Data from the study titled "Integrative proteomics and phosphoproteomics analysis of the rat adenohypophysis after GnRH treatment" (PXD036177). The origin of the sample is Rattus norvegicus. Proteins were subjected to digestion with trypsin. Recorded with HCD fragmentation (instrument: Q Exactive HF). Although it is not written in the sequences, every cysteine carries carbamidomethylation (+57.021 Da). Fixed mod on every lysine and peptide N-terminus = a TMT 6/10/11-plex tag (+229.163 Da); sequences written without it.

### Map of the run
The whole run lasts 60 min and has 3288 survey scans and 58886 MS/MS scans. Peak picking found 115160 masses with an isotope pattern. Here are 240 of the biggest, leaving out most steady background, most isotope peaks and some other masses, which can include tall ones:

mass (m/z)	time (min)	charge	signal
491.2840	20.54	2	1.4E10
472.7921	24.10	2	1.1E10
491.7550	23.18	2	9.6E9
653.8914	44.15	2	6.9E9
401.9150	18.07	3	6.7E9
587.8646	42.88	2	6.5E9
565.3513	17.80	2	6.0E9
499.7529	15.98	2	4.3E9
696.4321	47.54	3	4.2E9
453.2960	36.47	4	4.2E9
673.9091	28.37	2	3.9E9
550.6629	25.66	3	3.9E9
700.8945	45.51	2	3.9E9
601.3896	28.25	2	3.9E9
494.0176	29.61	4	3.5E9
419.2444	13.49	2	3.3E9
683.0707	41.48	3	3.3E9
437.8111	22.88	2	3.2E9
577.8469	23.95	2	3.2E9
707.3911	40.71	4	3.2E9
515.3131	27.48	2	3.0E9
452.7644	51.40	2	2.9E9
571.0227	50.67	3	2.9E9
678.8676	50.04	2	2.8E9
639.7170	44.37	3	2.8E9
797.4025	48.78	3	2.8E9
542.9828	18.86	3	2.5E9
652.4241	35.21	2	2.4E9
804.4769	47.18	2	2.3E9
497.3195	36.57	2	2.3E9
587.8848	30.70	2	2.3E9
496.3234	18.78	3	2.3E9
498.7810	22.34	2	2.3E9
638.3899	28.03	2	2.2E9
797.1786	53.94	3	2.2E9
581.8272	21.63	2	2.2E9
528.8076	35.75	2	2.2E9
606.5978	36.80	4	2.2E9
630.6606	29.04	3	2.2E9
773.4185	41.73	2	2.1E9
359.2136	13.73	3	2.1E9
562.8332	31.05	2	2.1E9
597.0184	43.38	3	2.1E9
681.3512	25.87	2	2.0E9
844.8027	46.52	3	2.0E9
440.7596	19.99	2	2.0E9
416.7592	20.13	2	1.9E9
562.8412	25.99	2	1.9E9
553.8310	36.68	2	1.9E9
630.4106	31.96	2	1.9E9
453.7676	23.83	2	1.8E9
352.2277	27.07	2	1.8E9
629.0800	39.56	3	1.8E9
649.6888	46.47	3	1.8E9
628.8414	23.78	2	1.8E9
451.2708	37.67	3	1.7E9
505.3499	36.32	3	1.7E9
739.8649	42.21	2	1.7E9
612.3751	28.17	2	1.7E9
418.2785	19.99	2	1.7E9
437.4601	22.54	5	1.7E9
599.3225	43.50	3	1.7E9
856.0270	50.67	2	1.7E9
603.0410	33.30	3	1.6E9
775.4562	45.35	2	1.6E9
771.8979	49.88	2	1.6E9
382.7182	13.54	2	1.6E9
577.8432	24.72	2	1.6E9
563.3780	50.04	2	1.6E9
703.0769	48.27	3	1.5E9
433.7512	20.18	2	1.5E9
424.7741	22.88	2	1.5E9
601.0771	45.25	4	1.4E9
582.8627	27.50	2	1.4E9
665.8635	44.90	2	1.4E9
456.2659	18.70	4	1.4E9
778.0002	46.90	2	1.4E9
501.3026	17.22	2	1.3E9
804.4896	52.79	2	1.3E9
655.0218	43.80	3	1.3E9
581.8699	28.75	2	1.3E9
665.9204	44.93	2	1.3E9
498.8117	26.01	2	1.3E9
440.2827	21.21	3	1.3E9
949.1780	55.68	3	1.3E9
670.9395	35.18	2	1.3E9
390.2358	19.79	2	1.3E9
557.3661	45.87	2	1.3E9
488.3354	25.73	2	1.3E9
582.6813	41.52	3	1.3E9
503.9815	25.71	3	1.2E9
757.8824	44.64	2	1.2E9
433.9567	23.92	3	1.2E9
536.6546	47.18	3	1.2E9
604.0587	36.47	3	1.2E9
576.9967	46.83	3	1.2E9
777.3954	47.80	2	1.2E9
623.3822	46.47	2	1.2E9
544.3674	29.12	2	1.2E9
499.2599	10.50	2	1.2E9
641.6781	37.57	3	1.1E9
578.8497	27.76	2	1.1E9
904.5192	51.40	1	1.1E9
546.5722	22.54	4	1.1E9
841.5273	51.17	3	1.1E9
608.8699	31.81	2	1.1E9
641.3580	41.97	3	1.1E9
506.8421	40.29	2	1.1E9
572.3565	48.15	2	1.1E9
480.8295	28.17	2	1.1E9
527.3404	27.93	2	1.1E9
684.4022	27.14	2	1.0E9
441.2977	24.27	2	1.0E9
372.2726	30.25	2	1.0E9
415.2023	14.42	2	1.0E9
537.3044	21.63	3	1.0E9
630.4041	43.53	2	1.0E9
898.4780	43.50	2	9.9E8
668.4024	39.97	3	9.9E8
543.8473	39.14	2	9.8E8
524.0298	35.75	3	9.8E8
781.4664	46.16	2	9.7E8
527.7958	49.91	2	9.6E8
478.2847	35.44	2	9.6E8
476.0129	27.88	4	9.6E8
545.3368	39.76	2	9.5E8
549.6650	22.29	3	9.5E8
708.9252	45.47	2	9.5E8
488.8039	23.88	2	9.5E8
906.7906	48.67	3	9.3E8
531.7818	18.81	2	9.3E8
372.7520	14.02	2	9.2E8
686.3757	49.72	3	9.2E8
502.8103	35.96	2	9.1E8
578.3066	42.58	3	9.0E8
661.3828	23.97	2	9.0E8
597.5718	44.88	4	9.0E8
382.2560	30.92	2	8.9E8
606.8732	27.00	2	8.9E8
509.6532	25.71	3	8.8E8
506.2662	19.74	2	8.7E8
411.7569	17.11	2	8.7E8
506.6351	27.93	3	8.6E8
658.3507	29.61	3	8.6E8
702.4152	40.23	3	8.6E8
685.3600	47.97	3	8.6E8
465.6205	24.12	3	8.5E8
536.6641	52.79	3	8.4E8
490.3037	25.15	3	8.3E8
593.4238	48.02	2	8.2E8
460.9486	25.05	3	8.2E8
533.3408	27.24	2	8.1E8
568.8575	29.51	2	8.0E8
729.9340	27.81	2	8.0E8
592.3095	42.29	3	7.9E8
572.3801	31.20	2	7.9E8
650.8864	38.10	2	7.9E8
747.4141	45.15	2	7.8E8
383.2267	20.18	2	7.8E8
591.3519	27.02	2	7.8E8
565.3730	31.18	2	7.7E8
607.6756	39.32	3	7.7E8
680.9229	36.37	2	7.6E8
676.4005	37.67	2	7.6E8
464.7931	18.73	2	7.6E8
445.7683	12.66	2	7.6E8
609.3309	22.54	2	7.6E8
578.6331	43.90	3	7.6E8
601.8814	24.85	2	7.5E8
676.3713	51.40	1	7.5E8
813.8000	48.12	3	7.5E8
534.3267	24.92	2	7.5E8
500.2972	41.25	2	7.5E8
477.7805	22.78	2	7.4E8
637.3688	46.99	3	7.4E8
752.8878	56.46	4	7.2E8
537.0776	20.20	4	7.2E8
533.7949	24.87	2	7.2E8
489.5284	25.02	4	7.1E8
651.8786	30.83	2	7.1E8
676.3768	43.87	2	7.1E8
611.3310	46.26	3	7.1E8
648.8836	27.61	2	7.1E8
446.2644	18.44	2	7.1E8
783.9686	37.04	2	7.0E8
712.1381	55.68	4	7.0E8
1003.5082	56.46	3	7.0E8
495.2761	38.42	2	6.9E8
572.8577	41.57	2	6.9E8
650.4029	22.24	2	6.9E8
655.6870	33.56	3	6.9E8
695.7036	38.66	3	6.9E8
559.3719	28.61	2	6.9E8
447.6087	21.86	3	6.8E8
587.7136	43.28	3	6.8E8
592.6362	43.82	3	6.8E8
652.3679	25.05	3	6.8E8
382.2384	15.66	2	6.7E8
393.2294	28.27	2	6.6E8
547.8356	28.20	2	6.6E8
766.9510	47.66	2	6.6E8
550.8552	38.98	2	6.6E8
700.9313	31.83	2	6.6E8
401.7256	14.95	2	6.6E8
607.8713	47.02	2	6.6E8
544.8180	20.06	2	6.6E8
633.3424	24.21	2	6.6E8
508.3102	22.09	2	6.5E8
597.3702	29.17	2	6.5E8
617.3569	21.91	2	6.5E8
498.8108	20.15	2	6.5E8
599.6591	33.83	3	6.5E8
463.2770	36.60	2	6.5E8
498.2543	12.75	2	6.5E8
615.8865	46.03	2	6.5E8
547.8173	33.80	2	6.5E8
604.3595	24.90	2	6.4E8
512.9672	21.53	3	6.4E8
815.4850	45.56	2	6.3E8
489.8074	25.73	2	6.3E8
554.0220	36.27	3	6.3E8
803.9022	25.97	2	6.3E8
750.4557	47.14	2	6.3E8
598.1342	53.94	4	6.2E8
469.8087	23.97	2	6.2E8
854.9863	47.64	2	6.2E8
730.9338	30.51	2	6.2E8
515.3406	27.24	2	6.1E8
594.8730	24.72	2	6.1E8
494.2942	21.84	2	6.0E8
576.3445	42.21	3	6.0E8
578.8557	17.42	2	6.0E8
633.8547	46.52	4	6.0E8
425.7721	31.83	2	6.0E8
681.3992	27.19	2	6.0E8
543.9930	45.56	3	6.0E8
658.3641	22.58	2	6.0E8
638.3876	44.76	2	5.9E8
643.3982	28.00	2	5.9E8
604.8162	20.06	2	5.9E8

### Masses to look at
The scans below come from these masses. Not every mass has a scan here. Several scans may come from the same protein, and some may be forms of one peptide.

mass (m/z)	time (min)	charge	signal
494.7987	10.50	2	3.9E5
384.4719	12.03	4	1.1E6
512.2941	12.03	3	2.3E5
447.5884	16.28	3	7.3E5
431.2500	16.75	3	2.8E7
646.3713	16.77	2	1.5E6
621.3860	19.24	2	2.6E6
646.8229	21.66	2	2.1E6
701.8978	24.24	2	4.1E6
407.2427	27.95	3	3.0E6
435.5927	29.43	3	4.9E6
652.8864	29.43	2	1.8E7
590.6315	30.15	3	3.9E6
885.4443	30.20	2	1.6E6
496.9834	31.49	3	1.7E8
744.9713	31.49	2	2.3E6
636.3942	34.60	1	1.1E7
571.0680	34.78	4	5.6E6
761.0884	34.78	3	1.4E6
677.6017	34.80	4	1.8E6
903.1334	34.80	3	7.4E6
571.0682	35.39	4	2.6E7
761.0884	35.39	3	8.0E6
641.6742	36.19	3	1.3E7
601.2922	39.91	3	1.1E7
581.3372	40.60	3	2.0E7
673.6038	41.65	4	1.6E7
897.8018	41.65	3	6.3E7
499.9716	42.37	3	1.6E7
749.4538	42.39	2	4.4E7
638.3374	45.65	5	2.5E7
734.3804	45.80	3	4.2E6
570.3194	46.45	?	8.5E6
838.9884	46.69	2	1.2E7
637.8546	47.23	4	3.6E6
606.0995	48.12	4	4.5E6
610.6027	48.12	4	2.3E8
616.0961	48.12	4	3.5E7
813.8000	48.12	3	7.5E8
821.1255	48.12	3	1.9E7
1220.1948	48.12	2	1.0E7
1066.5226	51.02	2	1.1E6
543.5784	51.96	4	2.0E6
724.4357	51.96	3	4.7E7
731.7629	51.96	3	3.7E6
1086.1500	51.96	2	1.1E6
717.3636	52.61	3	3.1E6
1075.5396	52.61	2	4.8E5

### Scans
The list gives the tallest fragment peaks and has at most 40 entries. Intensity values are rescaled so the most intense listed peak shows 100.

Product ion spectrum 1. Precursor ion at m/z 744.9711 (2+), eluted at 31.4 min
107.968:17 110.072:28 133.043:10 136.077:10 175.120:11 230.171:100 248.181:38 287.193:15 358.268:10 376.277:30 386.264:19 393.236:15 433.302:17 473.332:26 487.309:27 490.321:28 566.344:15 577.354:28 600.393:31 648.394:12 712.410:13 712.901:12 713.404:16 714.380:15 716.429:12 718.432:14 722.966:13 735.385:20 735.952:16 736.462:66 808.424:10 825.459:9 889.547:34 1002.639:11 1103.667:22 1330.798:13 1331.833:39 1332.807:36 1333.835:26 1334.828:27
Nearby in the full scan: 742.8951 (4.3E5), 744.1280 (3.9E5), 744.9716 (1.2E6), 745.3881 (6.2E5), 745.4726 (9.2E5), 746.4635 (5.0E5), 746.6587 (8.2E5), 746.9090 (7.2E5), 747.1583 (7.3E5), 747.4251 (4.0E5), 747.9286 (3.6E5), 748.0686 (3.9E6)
Fragment annotation: y1 (376.277), y2 (473.332), y5 (889.547), y6 (1002.639), y7 (1103.667), b1 (287.193), b2 (386.264), b3 (487.309), b4 (600.393), a2 (358.268), p-NH3^2 (736.462), imm Y (136.077), tag ion (230.171)
Ranking:
1. GVTIPYRPK | secure
Source protein: Poly(rC) binding protein 2 (Pcbp2, A0A0G2QC00)

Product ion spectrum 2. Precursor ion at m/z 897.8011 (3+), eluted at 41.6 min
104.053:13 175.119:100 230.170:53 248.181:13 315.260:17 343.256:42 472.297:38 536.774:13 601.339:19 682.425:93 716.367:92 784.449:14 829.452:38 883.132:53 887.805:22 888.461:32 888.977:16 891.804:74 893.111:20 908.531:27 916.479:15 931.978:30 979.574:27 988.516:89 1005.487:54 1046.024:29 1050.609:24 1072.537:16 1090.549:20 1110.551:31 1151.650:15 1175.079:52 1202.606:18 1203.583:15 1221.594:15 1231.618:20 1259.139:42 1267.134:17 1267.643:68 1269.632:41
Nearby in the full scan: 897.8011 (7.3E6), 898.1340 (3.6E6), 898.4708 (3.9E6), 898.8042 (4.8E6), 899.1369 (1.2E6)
Fragment annotation: y1 (175.119), y6 (682.425), y17^2 (888.461), y18^2 (931.978), y19^2 (988.516), y20^2 (1046.024), y21^2 (1110.551), y22^2 (1175.079), b1 (343.256), b2 (472.297), b3 (601.339), b4 (716.367), b5 (829.452), b6 (916.479), b8 (1090.549), b9 (1221.594), b17^2 (1005.487), b21^2 (1202.606), b22^2 (1259.139), y8-NH3 (908.531), y9-NH3 (979.574), y10-NH3 (1050.609), y11-NH3 (1151.650), b8-H2O (1072.537), b9-H2O (1203.583), a1 (315.260), p-H2O^3 (891.804), imm M (104.053), tag ion (230.170)
Ranking:
1. LEEDISSSMTNSTAASRPPVTLR | secure
Source protein: Poly(rC) binding protein 2 (Pcbp2, A0A0G2QC00)

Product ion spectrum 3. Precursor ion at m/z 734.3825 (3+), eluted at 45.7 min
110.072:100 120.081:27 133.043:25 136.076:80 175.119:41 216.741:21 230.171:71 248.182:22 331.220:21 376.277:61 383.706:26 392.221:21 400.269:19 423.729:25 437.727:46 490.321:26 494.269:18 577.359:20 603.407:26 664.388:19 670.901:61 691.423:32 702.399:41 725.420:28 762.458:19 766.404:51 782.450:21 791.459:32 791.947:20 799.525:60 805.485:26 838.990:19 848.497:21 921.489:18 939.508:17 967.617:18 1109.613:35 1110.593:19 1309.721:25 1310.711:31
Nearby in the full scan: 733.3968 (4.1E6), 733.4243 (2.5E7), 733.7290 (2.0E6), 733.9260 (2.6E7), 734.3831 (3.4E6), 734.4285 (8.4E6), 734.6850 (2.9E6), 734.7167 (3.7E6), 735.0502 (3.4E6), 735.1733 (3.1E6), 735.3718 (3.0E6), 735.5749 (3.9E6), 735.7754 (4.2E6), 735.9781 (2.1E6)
Fragment annotation: y1 (175.119), y6 (766.404), y6^2 (383.706), b4 (664.388), b7 (939.508), b9 (1109.613), b7-H2O (921.489), imm H (110.072), imm F (120.081), imm Y (136.076), tag ion (230.171)
Ranking:
1. LSSFSTSLGYYPPIM[Oxidation]HR | probable
Source protein: NADH-ubiquinone oxidoreductase chain 5 (Mt-nd5, P11661)

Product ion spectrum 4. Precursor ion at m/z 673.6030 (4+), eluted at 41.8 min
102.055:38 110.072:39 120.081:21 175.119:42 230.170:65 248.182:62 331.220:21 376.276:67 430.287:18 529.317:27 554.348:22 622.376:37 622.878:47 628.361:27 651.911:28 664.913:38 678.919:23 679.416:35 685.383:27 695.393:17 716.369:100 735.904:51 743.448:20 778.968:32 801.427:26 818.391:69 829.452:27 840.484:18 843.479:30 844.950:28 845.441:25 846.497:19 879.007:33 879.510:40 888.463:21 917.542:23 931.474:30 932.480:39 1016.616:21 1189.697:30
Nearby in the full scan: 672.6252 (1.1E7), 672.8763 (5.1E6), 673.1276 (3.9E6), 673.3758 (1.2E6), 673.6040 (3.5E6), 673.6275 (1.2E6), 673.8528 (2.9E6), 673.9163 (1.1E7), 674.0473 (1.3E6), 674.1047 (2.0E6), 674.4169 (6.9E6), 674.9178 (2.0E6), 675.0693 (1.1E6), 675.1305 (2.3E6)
Same neutral mass as scan 2, in a different charge state and at about the same time. The peaks in common include that scan's b4, b5, y1 and y17^2.
Fragment annotation: y1 (175.119), y12^2 (628.361), y13^2 (685.383), y14^2 (735.904), y15^2 (801.427), y16^2 (844.950), y17^2 (888.463), b4 (716.369), b5 (829.452), imm E (102.055), tag ion (230.170)
Ranking:
1. LEEDISSSMTNSTAASRPPVTLR | probable
Source protein: Poly(rC) binding protein 2 (Pcbp2, A0A0G2QC00)

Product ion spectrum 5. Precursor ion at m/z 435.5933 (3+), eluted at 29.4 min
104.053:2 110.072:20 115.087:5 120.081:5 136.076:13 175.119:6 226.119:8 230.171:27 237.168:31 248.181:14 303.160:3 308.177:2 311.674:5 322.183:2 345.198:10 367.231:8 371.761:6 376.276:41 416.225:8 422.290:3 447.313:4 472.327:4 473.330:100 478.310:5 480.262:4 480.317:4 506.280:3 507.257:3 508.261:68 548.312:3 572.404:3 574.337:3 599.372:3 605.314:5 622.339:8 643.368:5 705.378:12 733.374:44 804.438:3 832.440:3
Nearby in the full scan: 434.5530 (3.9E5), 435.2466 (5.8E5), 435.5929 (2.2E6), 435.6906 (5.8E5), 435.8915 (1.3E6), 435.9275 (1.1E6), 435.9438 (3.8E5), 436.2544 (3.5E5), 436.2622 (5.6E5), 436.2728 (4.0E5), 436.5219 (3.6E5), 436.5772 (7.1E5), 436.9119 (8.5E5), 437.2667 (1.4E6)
Fragment annotation: y1 (376.276), y2 (473.330), y2^2 (237.168), y3 (572.404), b1 (345.198), b2 (508.261), b3 (605.314), b4 (733.374), b5 (832.440), a2 (480.262), a4 (705.378), internal PQ (226.119), imm Y (136.076), tag ion (230.171)
Ranking:
1. DYPQVPK | secure
Source protein: Protein O-glucosyltransferase 1 (Poglut1, G3V9D0)

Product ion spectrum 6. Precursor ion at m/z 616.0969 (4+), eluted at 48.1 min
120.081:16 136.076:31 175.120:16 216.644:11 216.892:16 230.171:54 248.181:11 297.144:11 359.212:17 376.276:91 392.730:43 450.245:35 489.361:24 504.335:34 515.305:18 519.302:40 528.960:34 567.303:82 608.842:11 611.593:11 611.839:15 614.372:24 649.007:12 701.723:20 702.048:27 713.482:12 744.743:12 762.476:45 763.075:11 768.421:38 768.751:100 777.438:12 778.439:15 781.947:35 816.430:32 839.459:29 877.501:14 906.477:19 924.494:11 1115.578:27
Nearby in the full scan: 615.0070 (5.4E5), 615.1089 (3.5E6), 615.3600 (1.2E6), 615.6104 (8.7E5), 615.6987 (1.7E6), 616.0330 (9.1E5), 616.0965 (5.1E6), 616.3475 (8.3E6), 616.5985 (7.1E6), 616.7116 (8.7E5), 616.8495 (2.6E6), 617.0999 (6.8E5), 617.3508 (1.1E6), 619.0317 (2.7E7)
Fragment annotation: y1 (376.276), y2 (489.361), y4 (762.476), y5^2 (450.245), y9^2 (778.439), y9^3 (519.302), y11^2 (924.494), y14^3 (701.723), b1 (359.212), b3 (515.305), b4 (614.372), b5 (777.438), b6 (906.477), b10^2 (781.947), p-H2O^4 (611.593), p-NH3^4 (611.839), imm Y (136.076), tag ion (230.171)
Ranking:
1. EVGVYEALKDDSWLK, carrying a sodium ion in place of a proton (+21.982 Da) at an undetermined site | probable
Source protein: Malate dehydrogenase, cytoplasmic (Mdh1, O88989)

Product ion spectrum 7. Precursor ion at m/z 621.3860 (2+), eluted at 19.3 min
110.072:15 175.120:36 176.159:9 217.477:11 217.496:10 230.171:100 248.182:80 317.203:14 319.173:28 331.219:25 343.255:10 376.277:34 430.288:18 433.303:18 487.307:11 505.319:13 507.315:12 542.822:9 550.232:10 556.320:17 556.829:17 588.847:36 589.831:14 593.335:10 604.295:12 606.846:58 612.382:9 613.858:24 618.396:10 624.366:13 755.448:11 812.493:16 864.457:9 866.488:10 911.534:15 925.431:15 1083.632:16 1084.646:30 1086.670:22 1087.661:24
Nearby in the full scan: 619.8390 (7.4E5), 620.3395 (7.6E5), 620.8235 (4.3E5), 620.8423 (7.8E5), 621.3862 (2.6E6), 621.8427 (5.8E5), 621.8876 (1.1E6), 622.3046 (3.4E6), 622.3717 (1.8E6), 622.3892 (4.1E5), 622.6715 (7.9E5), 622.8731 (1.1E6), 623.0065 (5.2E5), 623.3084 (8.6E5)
Fragment annotation: y1 (376.277), y2 (505.319), y3 (618.396), y4 (755.448), y5 (812.493), y6 (911.534), b1 (331.219), b2 (430.288), b3 (487.307), b4 (624.366), b6 (866.488), p-H2O^2 (612.382), imm H (110.072), tag ion (230.171)
Ranking:
1. TVGHLEK | favoured
2. TVGHIEK | outside chance
The sequence fits with Ile and with Leu.
Source protein: Galactocerebrosidase (Galc, G3V6H1)

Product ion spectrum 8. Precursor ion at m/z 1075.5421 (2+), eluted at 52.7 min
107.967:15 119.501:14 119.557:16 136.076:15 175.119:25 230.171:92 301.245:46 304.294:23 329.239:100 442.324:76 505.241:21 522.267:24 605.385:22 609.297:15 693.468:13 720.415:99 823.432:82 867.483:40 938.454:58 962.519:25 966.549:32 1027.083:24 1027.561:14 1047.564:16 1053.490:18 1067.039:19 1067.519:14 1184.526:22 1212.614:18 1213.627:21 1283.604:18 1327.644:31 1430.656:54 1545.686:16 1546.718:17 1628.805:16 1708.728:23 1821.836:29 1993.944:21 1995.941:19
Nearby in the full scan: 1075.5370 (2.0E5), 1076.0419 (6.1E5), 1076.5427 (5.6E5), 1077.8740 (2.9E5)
Fragment annotation: y1 (175.119), y4 (522.267), y5 (609.297), y7 (823.432), y8 (938.454), y9 (1053.490), y10 (1184.526), y11 (1283.604), y12 (1430.656), y13 (1545.686), y15 (1821.836), b1 (329.239), b2 (442.324), b3 (605.385), b4 (720.415), b5 (867.483), b6 (966.549), b8 (1212.614), b9 (1327.644), b12 (1628.805), y4-NH3 (505.241), a1 (301.245), imm Y (136.076), tag ion (230.171), b8+i (1213.627)
Ranking:
1. VLYDFVMDDTISPYSR | secure
Source protein: Sphingolipid delta(4)-desaturase DES1 (Degs1, Q5XIF5)

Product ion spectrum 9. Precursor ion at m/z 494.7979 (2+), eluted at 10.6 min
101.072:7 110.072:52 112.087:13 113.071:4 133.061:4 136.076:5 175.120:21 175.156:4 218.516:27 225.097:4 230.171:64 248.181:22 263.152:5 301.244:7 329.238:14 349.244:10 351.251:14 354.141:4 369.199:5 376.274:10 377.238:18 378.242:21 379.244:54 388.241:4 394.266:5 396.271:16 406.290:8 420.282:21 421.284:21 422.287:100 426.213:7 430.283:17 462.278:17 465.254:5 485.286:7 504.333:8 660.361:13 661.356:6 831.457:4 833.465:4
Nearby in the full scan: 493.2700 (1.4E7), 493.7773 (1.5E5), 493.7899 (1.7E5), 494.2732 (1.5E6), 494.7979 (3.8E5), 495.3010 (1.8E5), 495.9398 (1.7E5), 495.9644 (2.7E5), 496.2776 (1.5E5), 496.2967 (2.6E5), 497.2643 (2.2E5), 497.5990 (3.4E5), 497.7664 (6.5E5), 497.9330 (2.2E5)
Fragment annotation: no assignments
Ranking: no confident match

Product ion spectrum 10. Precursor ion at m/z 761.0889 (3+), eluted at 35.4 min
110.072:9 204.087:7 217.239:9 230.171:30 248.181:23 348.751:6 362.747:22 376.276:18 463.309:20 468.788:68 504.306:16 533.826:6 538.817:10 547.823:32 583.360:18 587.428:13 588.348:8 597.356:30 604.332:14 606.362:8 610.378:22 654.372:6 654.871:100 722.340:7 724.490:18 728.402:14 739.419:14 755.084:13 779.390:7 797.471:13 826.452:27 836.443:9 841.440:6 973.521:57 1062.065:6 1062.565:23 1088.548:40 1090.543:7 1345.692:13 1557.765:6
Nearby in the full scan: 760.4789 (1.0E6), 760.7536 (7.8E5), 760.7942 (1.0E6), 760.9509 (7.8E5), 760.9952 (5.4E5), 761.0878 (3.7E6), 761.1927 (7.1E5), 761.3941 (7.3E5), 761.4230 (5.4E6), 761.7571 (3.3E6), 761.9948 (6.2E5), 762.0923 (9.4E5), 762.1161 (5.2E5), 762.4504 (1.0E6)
Fragment annotation: y1 (376.276), y2 (463.309), y3 (610.378), y4 (739.419), y5 (826.452), y6 (973.521), y7 (1088.548), y10 (1345.692), y12 (1557.765), y12^2 (779.390), b1 (587.428), b2 (724.490), b2^2 (362.747), b4^2 (468.788), b5^2 (504.306), b6^2 (547.823), b7^2 (597.356), b8^2 (654.871), b9^2 (728.402), b11^2 (836.443), y11-NH3^2 (722.340), b6-H2O^2 (538.817), b7-H2O^2 (588.348), p-H2O^3 (755.084), imm H (110.072), tag ion (230.171)
Ranking:
1. KHPDASVN[Deamidated]FSEFSK | secure
Source protein: High mobility group protein B1 (Hmgb1, P63159)

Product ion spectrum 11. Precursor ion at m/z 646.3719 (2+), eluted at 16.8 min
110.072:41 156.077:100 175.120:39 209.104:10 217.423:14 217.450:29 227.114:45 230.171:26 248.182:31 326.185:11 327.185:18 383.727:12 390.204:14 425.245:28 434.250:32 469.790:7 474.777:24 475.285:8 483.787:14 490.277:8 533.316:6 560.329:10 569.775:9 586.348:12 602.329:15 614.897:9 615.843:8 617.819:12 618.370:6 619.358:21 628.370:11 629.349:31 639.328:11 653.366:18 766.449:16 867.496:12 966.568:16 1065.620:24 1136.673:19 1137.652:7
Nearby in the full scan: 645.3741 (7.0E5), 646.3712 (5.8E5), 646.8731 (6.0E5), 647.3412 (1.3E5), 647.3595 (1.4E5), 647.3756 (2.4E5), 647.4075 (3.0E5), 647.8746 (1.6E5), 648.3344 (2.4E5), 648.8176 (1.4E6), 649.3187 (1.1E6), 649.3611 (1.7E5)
Fragment annotation: y1 (156.077), y2 (227.114), y3 (326.185), y4 (425.245), b4 (653.366), b5 (766.449), b5^2 (383.727), b6 (867.496), b6^2 (434.250), b7 (966.568), b7^2 (483.787), b8 (1065.620), b8^2 (533.316), b9 (1136.673), y2-H2O (209.104), b7-H2O^2 (474.777), b9-NH3^2 (560.329), imm H (110.072), tag ion (230.171)
Ranking:
1. QGTHITVVAH | secure
Source protein: Pyruvate dehydrogenase E1 component subunit beta, mitochondrial (Pdhb, P49432)

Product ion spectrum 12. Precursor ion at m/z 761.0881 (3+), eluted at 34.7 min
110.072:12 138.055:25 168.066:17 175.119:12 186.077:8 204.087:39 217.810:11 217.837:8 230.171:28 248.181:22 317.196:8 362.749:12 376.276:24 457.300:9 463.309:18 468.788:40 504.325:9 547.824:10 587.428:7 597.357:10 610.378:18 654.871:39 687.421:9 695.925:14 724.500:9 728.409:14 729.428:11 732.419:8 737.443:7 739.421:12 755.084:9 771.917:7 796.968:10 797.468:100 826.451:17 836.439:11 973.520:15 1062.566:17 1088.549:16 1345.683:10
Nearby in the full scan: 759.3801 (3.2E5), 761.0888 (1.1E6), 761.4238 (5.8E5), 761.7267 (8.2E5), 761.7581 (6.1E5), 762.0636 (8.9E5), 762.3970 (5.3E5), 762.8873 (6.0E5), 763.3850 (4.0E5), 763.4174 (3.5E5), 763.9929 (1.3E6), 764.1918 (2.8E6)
Same precursor as scan 10. The peaks in common include scan 10's y1, y2, y3, y4, y5, y6, y7 and y10.
Fragment annotation: y1 (376.276), y2 (463.309), y3 (610.378), y4 (739.421), y5 (826.451), y6 (973.520), y7 (1088.549), y10 (1345.683), b1 (587.428), b2^2 (362.749), b4^2 (468.788), b6^2 (547.824), b7^2 (597.357), b8^2 (654.871), b9^2 (728.409), b10^2 (771.917), b11^2 (836.439), p-H2O^3 (755.084), imm H (110.072), tag ion (230.171)
Ranking:
1. KHPDASVN[Deamidated]FSEFSK | secure
Source protein: High mobility group protein B1 (Hmgb1, P63159)

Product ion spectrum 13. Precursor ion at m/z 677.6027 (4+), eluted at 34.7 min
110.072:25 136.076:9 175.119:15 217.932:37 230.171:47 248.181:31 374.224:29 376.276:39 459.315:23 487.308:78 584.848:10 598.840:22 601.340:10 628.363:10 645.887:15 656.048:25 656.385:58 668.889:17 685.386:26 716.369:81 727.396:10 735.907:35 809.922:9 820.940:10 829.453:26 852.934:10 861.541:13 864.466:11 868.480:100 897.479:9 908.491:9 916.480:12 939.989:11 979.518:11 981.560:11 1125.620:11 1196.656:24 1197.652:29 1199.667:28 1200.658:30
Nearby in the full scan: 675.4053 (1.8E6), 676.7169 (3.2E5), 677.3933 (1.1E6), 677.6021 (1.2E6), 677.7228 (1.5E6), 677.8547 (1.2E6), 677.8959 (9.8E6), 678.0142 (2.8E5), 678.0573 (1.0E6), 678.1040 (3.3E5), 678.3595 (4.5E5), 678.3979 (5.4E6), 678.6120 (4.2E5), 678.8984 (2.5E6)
Against scan 4, the neutral mass is about 16.00 Da heavier. Recurring here: that scan's b4, b5, y1, y12^2, y13^2 and y14^2. Moved by the same mass, divided by the ion's charge: that scan's y16^2 to 852.934.
Fragment annotation: y1 (175.119), y11^2 (584.848), y12^2 (628.363), y13^2 (685.386), y14^2 (735.907), y16^2 (852.934), b3 (601.340), b4 (716.369), b5 (829.453), b6 (916.480), y14-NH3^2 (727.396), y16-CH4SO^2 (820.940), tag ion (230.171)
Ranking:
1. LEEDISSSM[Oxidation]TNSTAASRPPVTLR | probable
Source protein: Poly(rC) binding protein 2 (Pcbp2, A0A0G2QC00)
Likely co-fragmented peptide: GSIPTYMK (2+), giving b2 (374.224), y1 (376.276), b3 (487.308), y5 (868.480), b7 (979.518), y6 (981.560)

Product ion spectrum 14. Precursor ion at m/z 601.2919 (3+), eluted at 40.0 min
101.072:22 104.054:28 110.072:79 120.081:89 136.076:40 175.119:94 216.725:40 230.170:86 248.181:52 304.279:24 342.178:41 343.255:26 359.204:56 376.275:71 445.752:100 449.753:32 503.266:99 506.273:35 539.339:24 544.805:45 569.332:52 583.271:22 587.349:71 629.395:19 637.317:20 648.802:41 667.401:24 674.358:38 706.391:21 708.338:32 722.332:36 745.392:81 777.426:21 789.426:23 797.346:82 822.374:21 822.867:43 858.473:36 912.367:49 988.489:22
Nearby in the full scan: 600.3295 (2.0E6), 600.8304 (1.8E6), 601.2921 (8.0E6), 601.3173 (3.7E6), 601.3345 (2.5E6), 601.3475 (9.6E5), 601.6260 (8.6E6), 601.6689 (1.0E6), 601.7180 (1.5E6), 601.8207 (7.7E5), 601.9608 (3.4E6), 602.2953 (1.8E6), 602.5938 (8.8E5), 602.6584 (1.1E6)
Fragment annotation: y1 (175.119), y3 (359.204), y4 (506.273), y5 (637.317), y6 (797.346), y7 (912.367), b1 (343.255), b5^2 (445.752), b6^2 (503.266), b8^2 (648.802), b9^2 (722.332), y3-NH3 (342.178), b3-NH3 (629.395), b6-NH3 (988.489), imm M (104.054), imm F (120.081), tag ion (230.170)
Ranking:
1. LFREDDCMFPSR | secure
Source protein: Protein O-glucosyltransferase 1 (Poglut1, G3V9D0)

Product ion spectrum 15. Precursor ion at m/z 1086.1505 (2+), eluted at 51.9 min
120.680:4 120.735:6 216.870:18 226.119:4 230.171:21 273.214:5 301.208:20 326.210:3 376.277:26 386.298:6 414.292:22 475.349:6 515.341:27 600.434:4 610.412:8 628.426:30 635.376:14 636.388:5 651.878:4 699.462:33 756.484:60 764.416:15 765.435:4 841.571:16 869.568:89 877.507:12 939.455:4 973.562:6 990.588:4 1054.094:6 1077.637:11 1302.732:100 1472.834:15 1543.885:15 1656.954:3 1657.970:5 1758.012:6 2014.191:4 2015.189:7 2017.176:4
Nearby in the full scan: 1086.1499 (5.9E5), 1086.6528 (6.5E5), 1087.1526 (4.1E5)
Fragment annotation: y1 (376.277), y2 (475.349), y3 (635.376), y4 (764.416), y5 (877.507), y6 (990.588), y9 (1302.732), y11 (1472.834), y12 (1543.885), y13 (1656.954), y14 (1758.012), b1 (301.208), b2 (414.292), b3 (515.341), b4 (628.426), b5 (699.462), b6 (756.484), b7 (869.568), y6-NH3 (973.562), b4-H2O (610.412), a1 (273.214), a2 (386.298), a4 (600.434), a7 (841.571), internal PQ (226.119), tag ion (230.171), y13+i (1657.970)
Ranking:
1. AITIAGIPQSIIECVK | secure
Source protein: Poly(rC) binding protein 2 (Pcbp2, A0A0G2QC00)

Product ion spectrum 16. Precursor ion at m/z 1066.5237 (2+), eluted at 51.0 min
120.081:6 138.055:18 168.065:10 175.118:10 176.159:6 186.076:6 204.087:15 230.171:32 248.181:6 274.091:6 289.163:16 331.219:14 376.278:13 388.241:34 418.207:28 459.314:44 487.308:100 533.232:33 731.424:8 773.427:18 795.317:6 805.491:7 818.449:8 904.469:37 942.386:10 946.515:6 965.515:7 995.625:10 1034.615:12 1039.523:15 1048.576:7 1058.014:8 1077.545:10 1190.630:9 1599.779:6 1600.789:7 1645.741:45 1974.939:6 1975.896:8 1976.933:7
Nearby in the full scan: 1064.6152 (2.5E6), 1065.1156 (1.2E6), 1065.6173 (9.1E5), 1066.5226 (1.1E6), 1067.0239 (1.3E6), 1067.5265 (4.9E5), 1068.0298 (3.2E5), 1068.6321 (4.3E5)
Fragment annotation: y1 (175.118), y2 (289.163), y3 (418.207), y4 (533.232), y6 (795.317), y7 (942.386), y13 (1645.741), b1 (331.219), b2 (388.241), b3 (487.308), b5 (731.424), b6 (818.449), b7 (946.515), b8 (1077.545), b9 (1190.630), b12 (1599.779), a3 (459.314), p-NH3^2 (1058.014), imm F (120.081), tag ion (230.171), b12+i (1600.789)
Ranking:
1. TGVPFSQMIFFDDENR | secure
Source protein: Magnesium-dependent phosphatase 1 (Mdp1, D4A4U3)

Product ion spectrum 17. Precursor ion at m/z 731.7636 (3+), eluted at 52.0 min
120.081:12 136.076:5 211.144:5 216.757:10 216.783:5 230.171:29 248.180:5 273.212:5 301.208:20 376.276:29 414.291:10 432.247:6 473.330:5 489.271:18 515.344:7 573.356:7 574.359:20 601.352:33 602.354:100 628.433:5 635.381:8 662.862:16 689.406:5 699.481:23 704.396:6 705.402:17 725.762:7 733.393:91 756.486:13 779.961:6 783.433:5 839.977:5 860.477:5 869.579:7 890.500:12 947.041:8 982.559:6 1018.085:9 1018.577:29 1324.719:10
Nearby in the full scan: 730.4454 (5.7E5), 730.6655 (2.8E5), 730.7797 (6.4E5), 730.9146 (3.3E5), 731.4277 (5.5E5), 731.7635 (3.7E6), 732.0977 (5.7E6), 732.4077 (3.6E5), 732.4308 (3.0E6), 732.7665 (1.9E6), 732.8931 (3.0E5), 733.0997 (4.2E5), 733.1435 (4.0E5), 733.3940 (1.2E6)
Against scan 15, the neutral mass is about 21.98 Da heavier. Recurring here: that scan's b1, b2, b3, b4, b6, b7, y1 and y3. Moved by the same mass: that scan's y9 to 1324.719.
Fragment annotation: y1 (376.276), y3 (635.381), y9 (1324.719), y9^2 (662.862), y12^2 (783.433), y13^2 (839.977), y14^2 (890.500), y15^2 (947.041), b1 (301.208), b2 (414.291), b3 (515.344), b4 (628.433), b6 (756.486), b7 (869.579), a1 (273.212), p-H2O^3 (725.762), tag ion (230.171)
Ranking:
1. AITIAGIPQSIIECVK with a sodium ion in place of a proton (+21.982 Da) (unlocalised) | probable
Source protein: Poly(rC) binding protein 2 (Pcbp2, A0A0G2QC00)

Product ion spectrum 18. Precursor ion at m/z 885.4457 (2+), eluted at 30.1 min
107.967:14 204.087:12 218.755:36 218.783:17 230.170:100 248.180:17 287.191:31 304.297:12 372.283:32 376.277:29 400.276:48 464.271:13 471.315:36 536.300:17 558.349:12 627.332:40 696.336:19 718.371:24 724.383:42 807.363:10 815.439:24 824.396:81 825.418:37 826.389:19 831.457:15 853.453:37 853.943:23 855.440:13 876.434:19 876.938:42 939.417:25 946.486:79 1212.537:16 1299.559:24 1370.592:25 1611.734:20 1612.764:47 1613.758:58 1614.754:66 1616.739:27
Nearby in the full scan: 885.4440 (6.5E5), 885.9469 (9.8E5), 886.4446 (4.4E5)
Fragment annotation: y1 (376.277), y2 (536.300), y3 (696.336), y4 (824.396), y5 (939.417), y7 (1212.537), y8 (1299.559), y9 (1370.592), b1 (287.191), b2 (400.276), b3 (471.315), b4 (558.349), b5 (718.371), b6 (831.457), b7 (946.486), y4-NH3 (807.363), a2 (372.283), p-H2O^2 (876.434), p-NH3^2 (876.938), tag ion (230.170)
Ranking:
1. GIASCIDQCCK | secure
Source protein: Sorting nexin 7 (Snx7, F7EXP7)

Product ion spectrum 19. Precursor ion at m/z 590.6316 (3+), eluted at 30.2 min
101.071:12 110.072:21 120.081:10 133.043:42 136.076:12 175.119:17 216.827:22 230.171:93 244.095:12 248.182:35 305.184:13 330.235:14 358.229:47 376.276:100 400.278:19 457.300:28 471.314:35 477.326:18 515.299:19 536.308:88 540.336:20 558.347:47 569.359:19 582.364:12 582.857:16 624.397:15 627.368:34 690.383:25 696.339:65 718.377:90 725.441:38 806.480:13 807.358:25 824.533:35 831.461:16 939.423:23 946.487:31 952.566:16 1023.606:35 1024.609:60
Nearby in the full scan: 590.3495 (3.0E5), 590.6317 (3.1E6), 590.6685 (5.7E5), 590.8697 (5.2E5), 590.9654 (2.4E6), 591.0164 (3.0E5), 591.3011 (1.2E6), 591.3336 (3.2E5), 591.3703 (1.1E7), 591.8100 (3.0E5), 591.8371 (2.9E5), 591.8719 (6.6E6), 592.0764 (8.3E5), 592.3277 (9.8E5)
Same neutral mass as scan 18, in a different charge state and at about the same time. The peaks in common include that scan's b4, b5, b6, b7, y1, y2, y3 and y5.
Fragment annotation: y1 (376.276), y2 (536.308), y3 (696.339), y5 (939.423), b2 (400.278), b3 (471.314), b4 (558.347), b5 (718.377), b6 (831.461), b7 (946.487), b4-H2O (540.336), a5 (690.383), internal DQ (244.095), imm Q (101.071), imm C(cam) (133.043), tag ion (230.171)
Ranking:
1. GIASCIDQCCK | secure
Source protein: Sorting nexin 7 (Snx7, F7EXP7)

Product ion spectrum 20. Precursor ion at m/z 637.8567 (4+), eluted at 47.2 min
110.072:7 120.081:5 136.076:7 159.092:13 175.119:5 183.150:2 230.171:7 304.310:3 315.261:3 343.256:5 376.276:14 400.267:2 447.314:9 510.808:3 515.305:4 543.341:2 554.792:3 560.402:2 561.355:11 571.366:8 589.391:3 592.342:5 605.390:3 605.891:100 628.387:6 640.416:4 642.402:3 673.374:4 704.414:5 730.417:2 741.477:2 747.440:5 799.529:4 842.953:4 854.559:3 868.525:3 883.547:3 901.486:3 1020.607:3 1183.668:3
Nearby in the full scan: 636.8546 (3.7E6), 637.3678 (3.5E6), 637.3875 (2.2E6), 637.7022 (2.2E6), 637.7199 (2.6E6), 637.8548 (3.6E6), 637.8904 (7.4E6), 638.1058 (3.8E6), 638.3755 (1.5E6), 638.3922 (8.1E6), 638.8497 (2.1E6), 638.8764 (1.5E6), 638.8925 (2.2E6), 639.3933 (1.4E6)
Fragment annotation: y1 (376.276), y2 (447.314), y3 (561.355), y4 (747.440), b3 (543.341), b4 (642.402), b7 (883.547), b8 (1020.607), b8^2 (510.808), b9 (1183.668), b9^2 (592.342), b15^2 (901.486), y4-NH3 (730.417), b14-H2O^2 (842.953), imm H (110.072), imm Y (136.076), imm W (159.092), tag ion (230.171)
Ranking:
1. VVDVIGAHYPGTYTVWNAK | secure
Source protein: Galactocerebrosidase (Galc, G3V6H1)
Likely co-fragmented peptide: IIDGLLVM[Oxidation]R (2+), giving y1 (175.119), b3 (571.366), b4 (628.387), y6 (704.414), b5 (741.477), b6 (854.559)

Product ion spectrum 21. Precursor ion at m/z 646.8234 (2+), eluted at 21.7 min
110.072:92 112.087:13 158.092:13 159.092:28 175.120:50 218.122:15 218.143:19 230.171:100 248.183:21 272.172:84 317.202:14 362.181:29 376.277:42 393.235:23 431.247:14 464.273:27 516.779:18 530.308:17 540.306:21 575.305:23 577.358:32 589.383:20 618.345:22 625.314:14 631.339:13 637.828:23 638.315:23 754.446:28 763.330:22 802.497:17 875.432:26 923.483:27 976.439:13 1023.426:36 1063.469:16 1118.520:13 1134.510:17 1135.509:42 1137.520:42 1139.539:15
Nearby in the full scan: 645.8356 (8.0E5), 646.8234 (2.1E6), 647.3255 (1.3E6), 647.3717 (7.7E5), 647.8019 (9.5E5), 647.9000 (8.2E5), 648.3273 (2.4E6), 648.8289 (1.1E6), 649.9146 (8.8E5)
Fragment annotation: y1 (175.120), y7 (763.330), y9 (976.439), b1 (317.202), b2 (431.247), b3 (530.308), b7 (875.432), b9 (1118.520), y1-NH3 (158.092), p-H2O^2 (637.828), p-NH3^2 (638.315), imm R-NH3 (112.087), imm W (159.092), tag ion (230.171)
Ranking:
1. SNVGAGCWGR | secure
Source protein: Galactocerebrosidase (Galc, G3V6H1)

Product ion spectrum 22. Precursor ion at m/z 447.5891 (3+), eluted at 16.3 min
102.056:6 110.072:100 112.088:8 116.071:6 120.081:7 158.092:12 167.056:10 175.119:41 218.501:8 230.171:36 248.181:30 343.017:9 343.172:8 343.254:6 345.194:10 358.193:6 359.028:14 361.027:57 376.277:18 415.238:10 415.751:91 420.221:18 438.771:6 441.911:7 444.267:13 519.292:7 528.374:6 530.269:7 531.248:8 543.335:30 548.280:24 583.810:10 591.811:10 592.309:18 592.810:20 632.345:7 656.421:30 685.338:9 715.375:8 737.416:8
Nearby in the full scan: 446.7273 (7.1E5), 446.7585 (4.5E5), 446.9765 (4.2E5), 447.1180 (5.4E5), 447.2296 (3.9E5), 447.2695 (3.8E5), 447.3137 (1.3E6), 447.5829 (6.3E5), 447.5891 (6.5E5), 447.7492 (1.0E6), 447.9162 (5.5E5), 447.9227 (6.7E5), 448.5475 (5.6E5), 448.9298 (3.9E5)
Fragment annotation: y1 (175.119), y4 (420.221), y5 (548.280), y6 (685.338), y6^2 (343.172), b1 (345.194), b2 (444.267), b3 (543.335), b4 (656.421), y1-NH3 (158.092), y5-H2O (530.269), y5-NH3 (531.248), p-NH3^3 (441.911), imm H (110.072), imm R-NH3 (112.088), tag ion (230.171)
Ranking:
1. DVVLHQTSGR | secure
Source protein: Integrin alpha FG-GAP repeat containing 2 (Itfg2, A0ABK0LWZ2)

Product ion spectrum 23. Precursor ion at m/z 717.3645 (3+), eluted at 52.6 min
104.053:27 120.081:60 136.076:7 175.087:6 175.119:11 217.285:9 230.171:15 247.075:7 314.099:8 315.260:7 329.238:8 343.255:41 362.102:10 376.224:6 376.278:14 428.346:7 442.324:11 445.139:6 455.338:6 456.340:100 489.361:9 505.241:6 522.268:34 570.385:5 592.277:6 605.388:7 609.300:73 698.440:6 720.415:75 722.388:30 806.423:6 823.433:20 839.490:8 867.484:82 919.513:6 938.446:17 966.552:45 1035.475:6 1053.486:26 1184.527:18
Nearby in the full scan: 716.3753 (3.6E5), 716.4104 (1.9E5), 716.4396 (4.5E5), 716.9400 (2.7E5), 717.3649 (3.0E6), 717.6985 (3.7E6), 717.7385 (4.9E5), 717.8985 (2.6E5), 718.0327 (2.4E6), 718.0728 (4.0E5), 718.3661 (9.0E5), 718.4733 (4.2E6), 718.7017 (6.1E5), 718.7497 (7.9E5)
The same neutral mass as scan 8, in a different charge state and at about the same time. Shared peaks include scan 8's b5, b6, y1, y4, y5, y7, y9 and y10.
Fragment annotation: y1 (175.119), y4 (522.268), y5 (609.300), y6 (722.388), y7 (823.433), y9 (1053.486), y10 (1184.527), b1 (329.238), b2 (442.324), b3 (605.388), b4 (720.415), b5 (867.484), b6 (966.552), y4-NH3 (505.241), y5-NH3 (592.277), y9-H2O (1035.475), a5 (839.490), internal MD (247.075), internal MDD (362.102), imm M (104.053), imm F (120.081), imm Y (136.076), tag ion (230.171)
Ranking:
1. VLYDFVMDDTISPYSR | secure
Source protein: Sphingolipid delta(4)-desaturase DES1 (Degs1, Q5XIF5)

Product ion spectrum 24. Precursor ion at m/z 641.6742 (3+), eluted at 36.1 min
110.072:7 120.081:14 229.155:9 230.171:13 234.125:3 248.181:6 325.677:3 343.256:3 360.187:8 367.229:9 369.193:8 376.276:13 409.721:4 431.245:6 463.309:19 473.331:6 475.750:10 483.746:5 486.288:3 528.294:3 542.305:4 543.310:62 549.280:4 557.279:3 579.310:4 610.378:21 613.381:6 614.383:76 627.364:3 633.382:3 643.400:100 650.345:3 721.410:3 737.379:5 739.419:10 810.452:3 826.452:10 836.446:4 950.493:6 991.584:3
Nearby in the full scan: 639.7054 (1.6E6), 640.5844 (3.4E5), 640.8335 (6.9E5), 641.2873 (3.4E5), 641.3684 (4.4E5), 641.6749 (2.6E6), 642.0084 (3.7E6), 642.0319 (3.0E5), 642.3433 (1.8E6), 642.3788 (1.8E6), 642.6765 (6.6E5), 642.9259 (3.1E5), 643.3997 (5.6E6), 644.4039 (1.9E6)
Compared with scan 12, this peptide measures about 358.24 Da lighter. Recurring here: scan 12's y1, y2, y3, y4 and y5. Shifted by that mass, divided by the ion's charge: scan 12's b8^2 to 475.750 (b7^2 here), b9^2 to 549.280 (b8^2 here).
Fragment annotation: y1 (376.276), y2 (463.309), y3 (610.378), y4 (739.419), y5 (826.452), b1 (367.229), b3 (579.310), b4 (650.345), b4^2 (325.677), b5 (737.379), b5^2 (369.193), b6 (836.446), b7 (950.493), b7^2 (475.750), b8^2 (549.280), y4-H2O (721.410), b5-H2O^2 (360.187), b6-H2O^2 (409.721), imm H (110.072), imm F (120.081), tag ion (230.171)
Ranking:
1. HPDASVNFSEFSK | secure
Source protein: High mobility group protein B1 (Hmgb1, P63159)

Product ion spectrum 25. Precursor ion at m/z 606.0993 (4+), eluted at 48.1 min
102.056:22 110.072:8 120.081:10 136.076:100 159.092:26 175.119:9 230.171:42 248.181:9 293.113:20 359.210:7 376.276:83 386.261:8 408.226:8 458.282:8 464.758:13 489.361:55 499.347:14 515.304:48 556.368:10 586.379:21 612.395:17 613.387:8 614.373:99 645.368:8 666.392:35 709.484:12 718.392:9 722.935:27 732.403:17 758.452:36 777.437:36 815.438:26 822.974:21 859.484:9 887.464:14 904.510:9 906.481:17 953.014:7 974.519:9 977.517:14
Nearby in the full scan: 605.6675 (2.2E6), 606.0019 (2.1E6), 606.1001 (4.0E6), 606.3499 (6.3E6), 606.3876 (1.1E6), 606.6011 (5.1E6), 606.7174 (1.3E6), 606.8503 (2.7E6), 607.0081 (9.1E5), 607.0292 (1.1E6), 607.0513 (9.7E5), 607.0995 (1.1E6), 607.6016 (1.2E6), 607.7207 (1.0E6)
Compared with scan 6, the neutral mass is about 39.99 Da lighter. Recurring here: that scan's b1, b3, b4, b5, b6, y1 and y2. Shifted by that mass, divided by the ion's charge: scan 6's y9^2 to 758.452, y11^2 to 904.510.
Fragment annotation: y1 (376.276), y2 (489.361), y5 (859.484), y6 (974.519), y7^2 (666.392), y8^2 (722.935), y9^2 (758.452), y10^2 (822.974), y11^2 (904.510), b1 (359.210), b2 (458.282), b3 (515.304), b4 (614.373), b5 (777.437), b6 (906.481), b7 (977.517), a4 (586.379), internal YE (293.113), imm E (102.056), imm Y (136.076), imm W (159.092), tag ion (230.171)
Ranking:
1. EVGVYEALKDDS[Dehydrated]WLK | uncertain
2. EVGVYEALKDD[Dehydrated]SWLK | outside chance
3. EVGVYEALKD[Dehydrated]DSWLK | outside chance
The site of the modification is ambiguous.
Source protein: Malate dehydrogenase, cytoplasmic (Mdh1, O88989)

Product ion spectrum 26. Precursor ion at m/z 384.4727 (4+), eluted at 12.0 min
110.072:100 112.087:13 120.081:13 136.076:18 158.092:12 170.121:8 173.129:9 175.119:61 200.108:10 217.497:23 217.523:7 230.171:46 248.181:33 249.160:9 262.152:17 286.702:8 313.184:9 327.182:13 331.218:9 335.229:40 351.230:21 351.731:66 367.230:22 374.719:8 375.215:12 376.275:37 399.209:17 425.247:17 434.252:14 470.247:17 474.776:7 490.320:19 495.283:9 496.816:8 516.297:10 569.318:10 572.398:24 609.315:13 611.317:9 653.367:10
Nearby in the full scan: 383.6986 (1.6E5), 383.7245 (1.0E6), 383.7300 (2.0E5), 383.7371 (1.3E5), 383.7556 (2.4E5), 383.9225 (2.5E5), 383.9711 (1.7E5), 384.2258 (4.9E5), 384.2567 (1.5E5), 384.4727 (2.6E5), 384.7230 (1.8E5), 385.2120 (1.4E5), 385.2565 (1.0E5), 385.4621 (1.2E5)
Relative to scan 11, the neutral mass is about 243.13 Da heavier. Recurring here: that scan's b4 and b6^2. Shifted by that mass: that scan's y1 to 399.209 (y3 here), y2 to 470.247 (y4 here), y3 to 569.318 (y5 here).
Fragment annotation: y1 (175.119), y2 (262.152), y3 (399.209), y3^2 (200.108), y4 (470.247), y5 (569.318), b3 (516.297), b4 (653.367), b4^2 (327.182), b6^2 (434.252), b10^3 (425.247), y1-NH3 (158.092), b5-H2O^2 (374.719), b5-NH3^2 (375.215), b7-H2O^2 (474.776), imm H (110.072), imm R-NH3 (112.087), tag ion (230.171)
Ranking:
1. QGTHITVVAHSR | secure
Source protein: Pyruvate dehydrogenase E1 component subunit beta, mitochondrial (Pdhb, P49432)

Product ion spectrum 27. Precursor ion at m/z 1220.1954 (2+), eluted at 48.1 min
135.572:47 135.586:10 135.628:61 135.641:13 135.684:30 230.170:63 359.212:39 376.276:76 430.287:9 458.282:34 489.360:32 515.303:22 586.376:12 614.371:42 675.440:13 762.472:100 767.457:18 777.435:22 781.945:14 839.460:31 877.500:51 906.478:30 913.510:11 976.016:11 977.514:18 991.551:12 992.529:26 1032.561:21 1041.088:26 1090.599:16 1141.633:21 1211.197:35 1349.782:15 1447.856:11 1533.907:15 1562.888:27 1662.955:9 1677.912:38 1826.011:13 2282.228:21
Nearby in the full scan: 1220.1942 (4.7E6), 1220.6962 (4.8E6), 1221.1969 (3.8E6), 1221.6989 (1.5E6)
Against scan 6, the neutral mass is about 21.98 Da lighter. The peaks in common include scan 6's b3, b4, b5, b6, b10^2, y1, y2 and y4. Shifted by that mass, divided by the ion's charge: scan 6's y9^2 to 767.457, y11^2 to 913.510.
Fragment annotation: y1 (376.276), y2 (489.360), y3 (675.440), y4 (762.472), y5 (877.500), y6 (992.529), y7 (1349.782), y9 (1533.907), y9^2 (767.457), y10 (1662.955), y11 (1826.011), y11^2 (913.510), y13^2 (991.551), y14^2 (1041.088), b1 (359.212), b2 (458.282), b3 (515.303), b4 (614.371), b5 (777.435), b6 (906.478), b7 (977.514), b8 (1090.599), b9 (1447.856), b10 (1562.888), b10^2 (781.945), b11 (1677.912), b11^2 (839.460), b13^2 (976.016), b14^2 (1032.561), a2 (430.287), a4 (586.376), p-H2O^2 (1211.197), tag ion (230.170)
Ranking:
1. EVGVYEALKDDSWLK | secure
Source protein: Malate dehydrogenase, cytoplasmic (Mdh1, O88989)

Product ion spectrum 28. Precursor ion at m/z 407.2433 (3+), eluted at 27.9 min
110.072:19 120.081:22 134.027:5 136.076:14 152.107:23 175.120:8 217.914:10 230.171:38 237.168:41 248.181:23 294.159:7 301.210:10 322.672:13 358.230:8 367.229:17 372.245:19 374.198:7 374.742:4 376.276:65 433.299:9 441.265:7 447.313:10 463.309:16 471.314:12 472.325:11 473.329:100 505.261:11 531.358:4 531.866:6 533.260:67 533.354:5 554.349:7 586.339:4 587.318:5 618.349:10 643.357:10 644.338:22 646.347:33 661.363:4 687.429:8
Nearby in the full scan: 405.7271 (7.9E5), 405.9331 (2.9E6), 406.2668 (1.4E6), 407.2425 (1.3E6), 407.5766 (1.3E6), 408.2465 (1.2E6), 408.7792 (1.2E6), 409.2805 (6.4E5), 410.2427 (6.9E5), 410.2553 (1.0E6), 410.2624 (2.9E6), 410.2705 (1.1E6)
Fragment annotation: no assignments
Ranking: not identified

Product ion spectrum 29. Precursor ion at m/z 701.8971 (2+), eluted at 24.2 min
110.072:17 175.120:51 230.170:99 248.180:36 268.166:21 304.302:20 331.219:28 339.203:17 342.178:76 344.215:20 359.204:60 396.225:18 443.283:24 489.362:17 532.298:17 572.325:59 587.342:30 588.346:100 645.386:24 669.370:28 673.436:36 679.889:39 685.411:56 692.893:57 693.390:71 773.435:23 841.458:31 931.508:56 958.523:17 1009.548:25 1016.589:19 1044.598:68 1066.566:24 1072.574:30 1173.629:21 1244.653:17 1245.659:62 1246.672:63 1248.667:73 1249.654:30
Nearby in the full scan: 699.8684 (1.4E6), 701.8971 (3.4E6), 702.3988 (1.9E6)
Fragment annotation: y1 (175.120), y3 (359.204), y9 (958.523), y10 (1072.574), b1 (331.219), b3 (532.298), b4 (645.386), b5 (773.435), b7 (931.508), b8 (1044.598), y3-NH3 (342.178), p-H2O^2 (692.893), p-NH3^2 (693.390), internal GIP (268.166), tag ion (230.170)
Ranking:
1. TNSLQTGIPSR | secure
Source protein: Ig-like domain-containing protein (ENSRNOG00000069193, A0A8I5ZN60)

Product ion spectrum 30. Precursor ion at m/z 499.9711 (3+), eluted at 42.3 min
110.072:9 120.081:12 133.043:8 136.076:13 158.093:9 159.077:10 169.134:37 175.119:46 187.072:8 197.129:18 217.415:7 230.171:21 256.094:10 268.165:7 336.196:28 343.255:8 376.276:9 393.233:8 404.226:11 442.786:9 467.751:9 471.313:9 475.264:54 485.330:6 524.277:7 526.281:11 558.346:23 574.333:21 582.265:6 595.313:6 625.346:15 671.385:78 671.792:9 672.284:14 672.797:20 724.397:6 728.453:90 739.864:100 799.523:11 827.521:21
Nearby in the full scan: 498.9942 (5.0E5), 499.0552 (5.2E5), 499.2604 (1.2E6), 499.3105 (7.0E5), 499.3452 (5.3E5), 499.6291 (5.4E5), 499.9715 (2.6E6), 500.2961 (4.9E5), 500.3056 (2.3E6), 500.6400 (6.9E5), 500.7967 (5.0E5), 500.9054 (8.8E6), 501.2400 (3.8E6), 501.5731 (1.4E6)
Fragment annotation: y1 (175.119), y4 (404.226), y5 (475.264), y6 (574.333), y7 (671.385), y7^2 (336.196), b1 (343.255), b2 (471.313), b3 (558.346), b5 (728.453), b6 (827.521), y1-NH3 (158.093), a6 (799.523), internal AS (159.077), internal VP-CO (169.134), internal VP (197.129), internal PVA (268.165), tag ion (230.171)
Ranking:
1. LQSLGVPVAAASR | secure
Source protein: Magnesium-dependent phosphatase 1 (Mdp1, D4A4U3)

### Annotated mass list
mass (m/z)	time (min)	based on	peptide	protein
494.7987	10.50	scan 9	unassigned	-
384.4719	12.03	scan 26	QGTHITVVAHSR	Pdhb
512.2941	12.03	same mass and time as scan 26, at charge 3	QGTHITVVAHSR	Pdhb
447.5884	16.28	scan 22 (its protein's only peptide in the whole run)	DVVLHQTSGR	Itfg2 (rests on one peptide)
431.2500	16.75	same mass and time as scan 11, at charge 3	QGTHITVVAH	Pdhb
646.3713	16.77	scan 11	QGTHITVVAH	Pdhb
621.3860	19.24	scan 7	TVGHLEK (I or L uncertain)	Galc
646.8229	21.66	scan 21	SNVGAGCWGR	Galc
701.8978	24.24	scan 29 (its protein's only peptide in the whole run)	TNSLQTGIPSR	Ig-like domain-containing protein (A0A8I5ZN60) (rests on one peptide)
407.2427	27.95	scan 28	unassigned	-
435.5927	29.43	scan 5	DYPQVPK	Poglut1
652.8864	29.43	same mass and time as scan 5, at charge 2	DYPQVPK	Poglut1
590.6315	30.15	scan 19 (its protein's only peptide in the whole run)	GIASCIDQCCK	Snx7 (rests on one peptide)
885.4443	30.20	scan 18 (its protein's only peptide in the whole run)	GIASCIDQCCK	Snx7 (rests on one peptide)
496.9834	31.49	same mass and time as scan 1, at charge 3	GVTIPYRPK	Pcbp2
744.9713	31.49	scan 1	GVTIPYRPK	Pcbp2
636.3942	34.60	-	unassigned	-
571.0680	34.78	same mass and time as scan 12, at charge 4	KHPDASVN[Deamidated]FSEFSK	Hmgb1
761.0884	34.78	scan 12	KHPDASVN[Deamidated]FSEFSK	Hmgb1
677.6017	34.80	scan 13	LEEDISSSM[Oxidation]TNSTAASRPPVTLR	Pcbp2
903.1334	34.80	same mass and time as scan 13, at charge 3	LEEDISSSM[Oxidation]TNSTAASRPPVTLR	Pcbp2
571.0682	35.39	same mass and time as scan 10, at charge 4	KHPDASVN[Deamidated]FSEFSK	Hmgb1
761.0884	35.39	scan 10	KHPDASVN[Deamidated]FSEFSK	Hmgb1
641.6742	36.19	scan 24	HPDASVNFSEFSK	Hmgb1
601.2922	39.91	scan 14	LFREDDCMFPSR	Poglut1
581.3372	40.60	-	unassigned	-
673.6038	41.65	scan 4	LEEDISSSMTNSTAASRPPVTLR	Pcbp2
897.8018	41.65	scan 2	LEEDISSSMTNSTAASRPPVTLR	Pcbp2
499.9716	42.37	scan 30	LQSLGVPVAAASR	Mdp1
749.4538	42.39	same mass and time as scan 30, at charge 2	LQSLGVPVAAASR	Mdp1
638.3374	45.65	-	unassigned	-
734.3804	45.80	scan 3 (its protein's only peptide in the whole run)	LSSFSTSLGYYPPIM[Oxidation]HR	Mt-nd5 (rests on one peptide)
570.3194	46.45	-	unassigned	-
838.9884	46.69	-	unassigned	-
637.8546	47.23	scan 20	VVDVIGAHYPGTYTVWNAK	Galc
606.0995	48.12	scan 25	EVGVYEALKDDS[Dehydrated]WLK (site uncertain)	Mdh1
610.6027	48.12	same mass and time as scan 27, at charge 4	EVGVYEALKDDSWLK	Mdh1
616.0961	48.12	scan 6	EVGVYEALKDDSWLK with a sodium ion in place of a proton (+21.982 Da) (unlocalised)	Mdh1
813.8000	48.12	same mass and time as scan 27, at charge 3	EVGVYEALKDDSWLK	Mdh1
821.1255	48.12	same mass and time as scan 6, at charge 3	EVGVYEALKDDSWLK with a sodium ion in place of a proton (+21.982 Da) (unlocalised)	Mdh1
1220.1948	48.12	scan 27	EVGVYEALKDDSWLK	Mdh1
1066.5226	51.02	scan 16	TGVPFSQMIFFDDENR	Mdp1
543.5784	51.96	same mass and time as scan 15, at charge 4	AITIAGIPQSIIECVK	Pcbp2
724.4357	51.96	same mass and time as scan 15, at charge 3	AITIAGIPQSIIECVK	Pcbp2
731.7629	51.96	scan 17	AITIAGIPQSIIECVK with a sodium ion in place of a proton (+21.982 Da) (unlocalised)	Pcbp2
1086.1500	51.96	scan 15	AITIAGIPQSIIECVK	Pcbp2
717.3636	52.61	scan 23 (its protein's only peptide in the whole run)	VLYDFVMDDTISPYSR	Degs1 (rests on one peptide)
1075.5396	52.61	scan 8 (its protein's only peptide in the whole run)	VLYDFVMDDTISPYSR	Degs1 (rests on one peptide)

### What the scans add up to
- Scans 1, 2, 4, 13, 15 and 17: 3 peptides of Poly(rC) binding protein 2 (Pcbp2, A0A0G2QC00). These scans cover residues 79-101, 145-160 and 177-185 of its 366 residues.
- Scans 5 and 14: 2 peptides of Protein O-glucosyltransferase 1 (Poglut1, G3V9D0). These scans cover residues 96-107 and 133-139 of its 392 residues.
- Scans 7, 20 and 21: 3 peptides of Galactocerebrosidase (Galc, G3V6H1). These scans cover residues 246-264, 281-290 and 360-366 of its 694 residues.
- Scans 10, 12 and 24: 2 peptides of High mobility group protein B1 (Hmgb1, P63159). These scans cover residues 30-43 of its 215 residues.
- Scans 11 and 26: 2 peptides of Pyruvate dehydrogenase E1 component subunit beta, mitochondrial (Pdhb, P49432). These scans cover residues 233-244 of its 359 residues.
- Scans 16 and 30: 2 peptides of Magnesium-dependent phosphatase 1 (Mdp1, D4A4U3). These scans cover residues 58-70 and 111-126 of its 236 residues.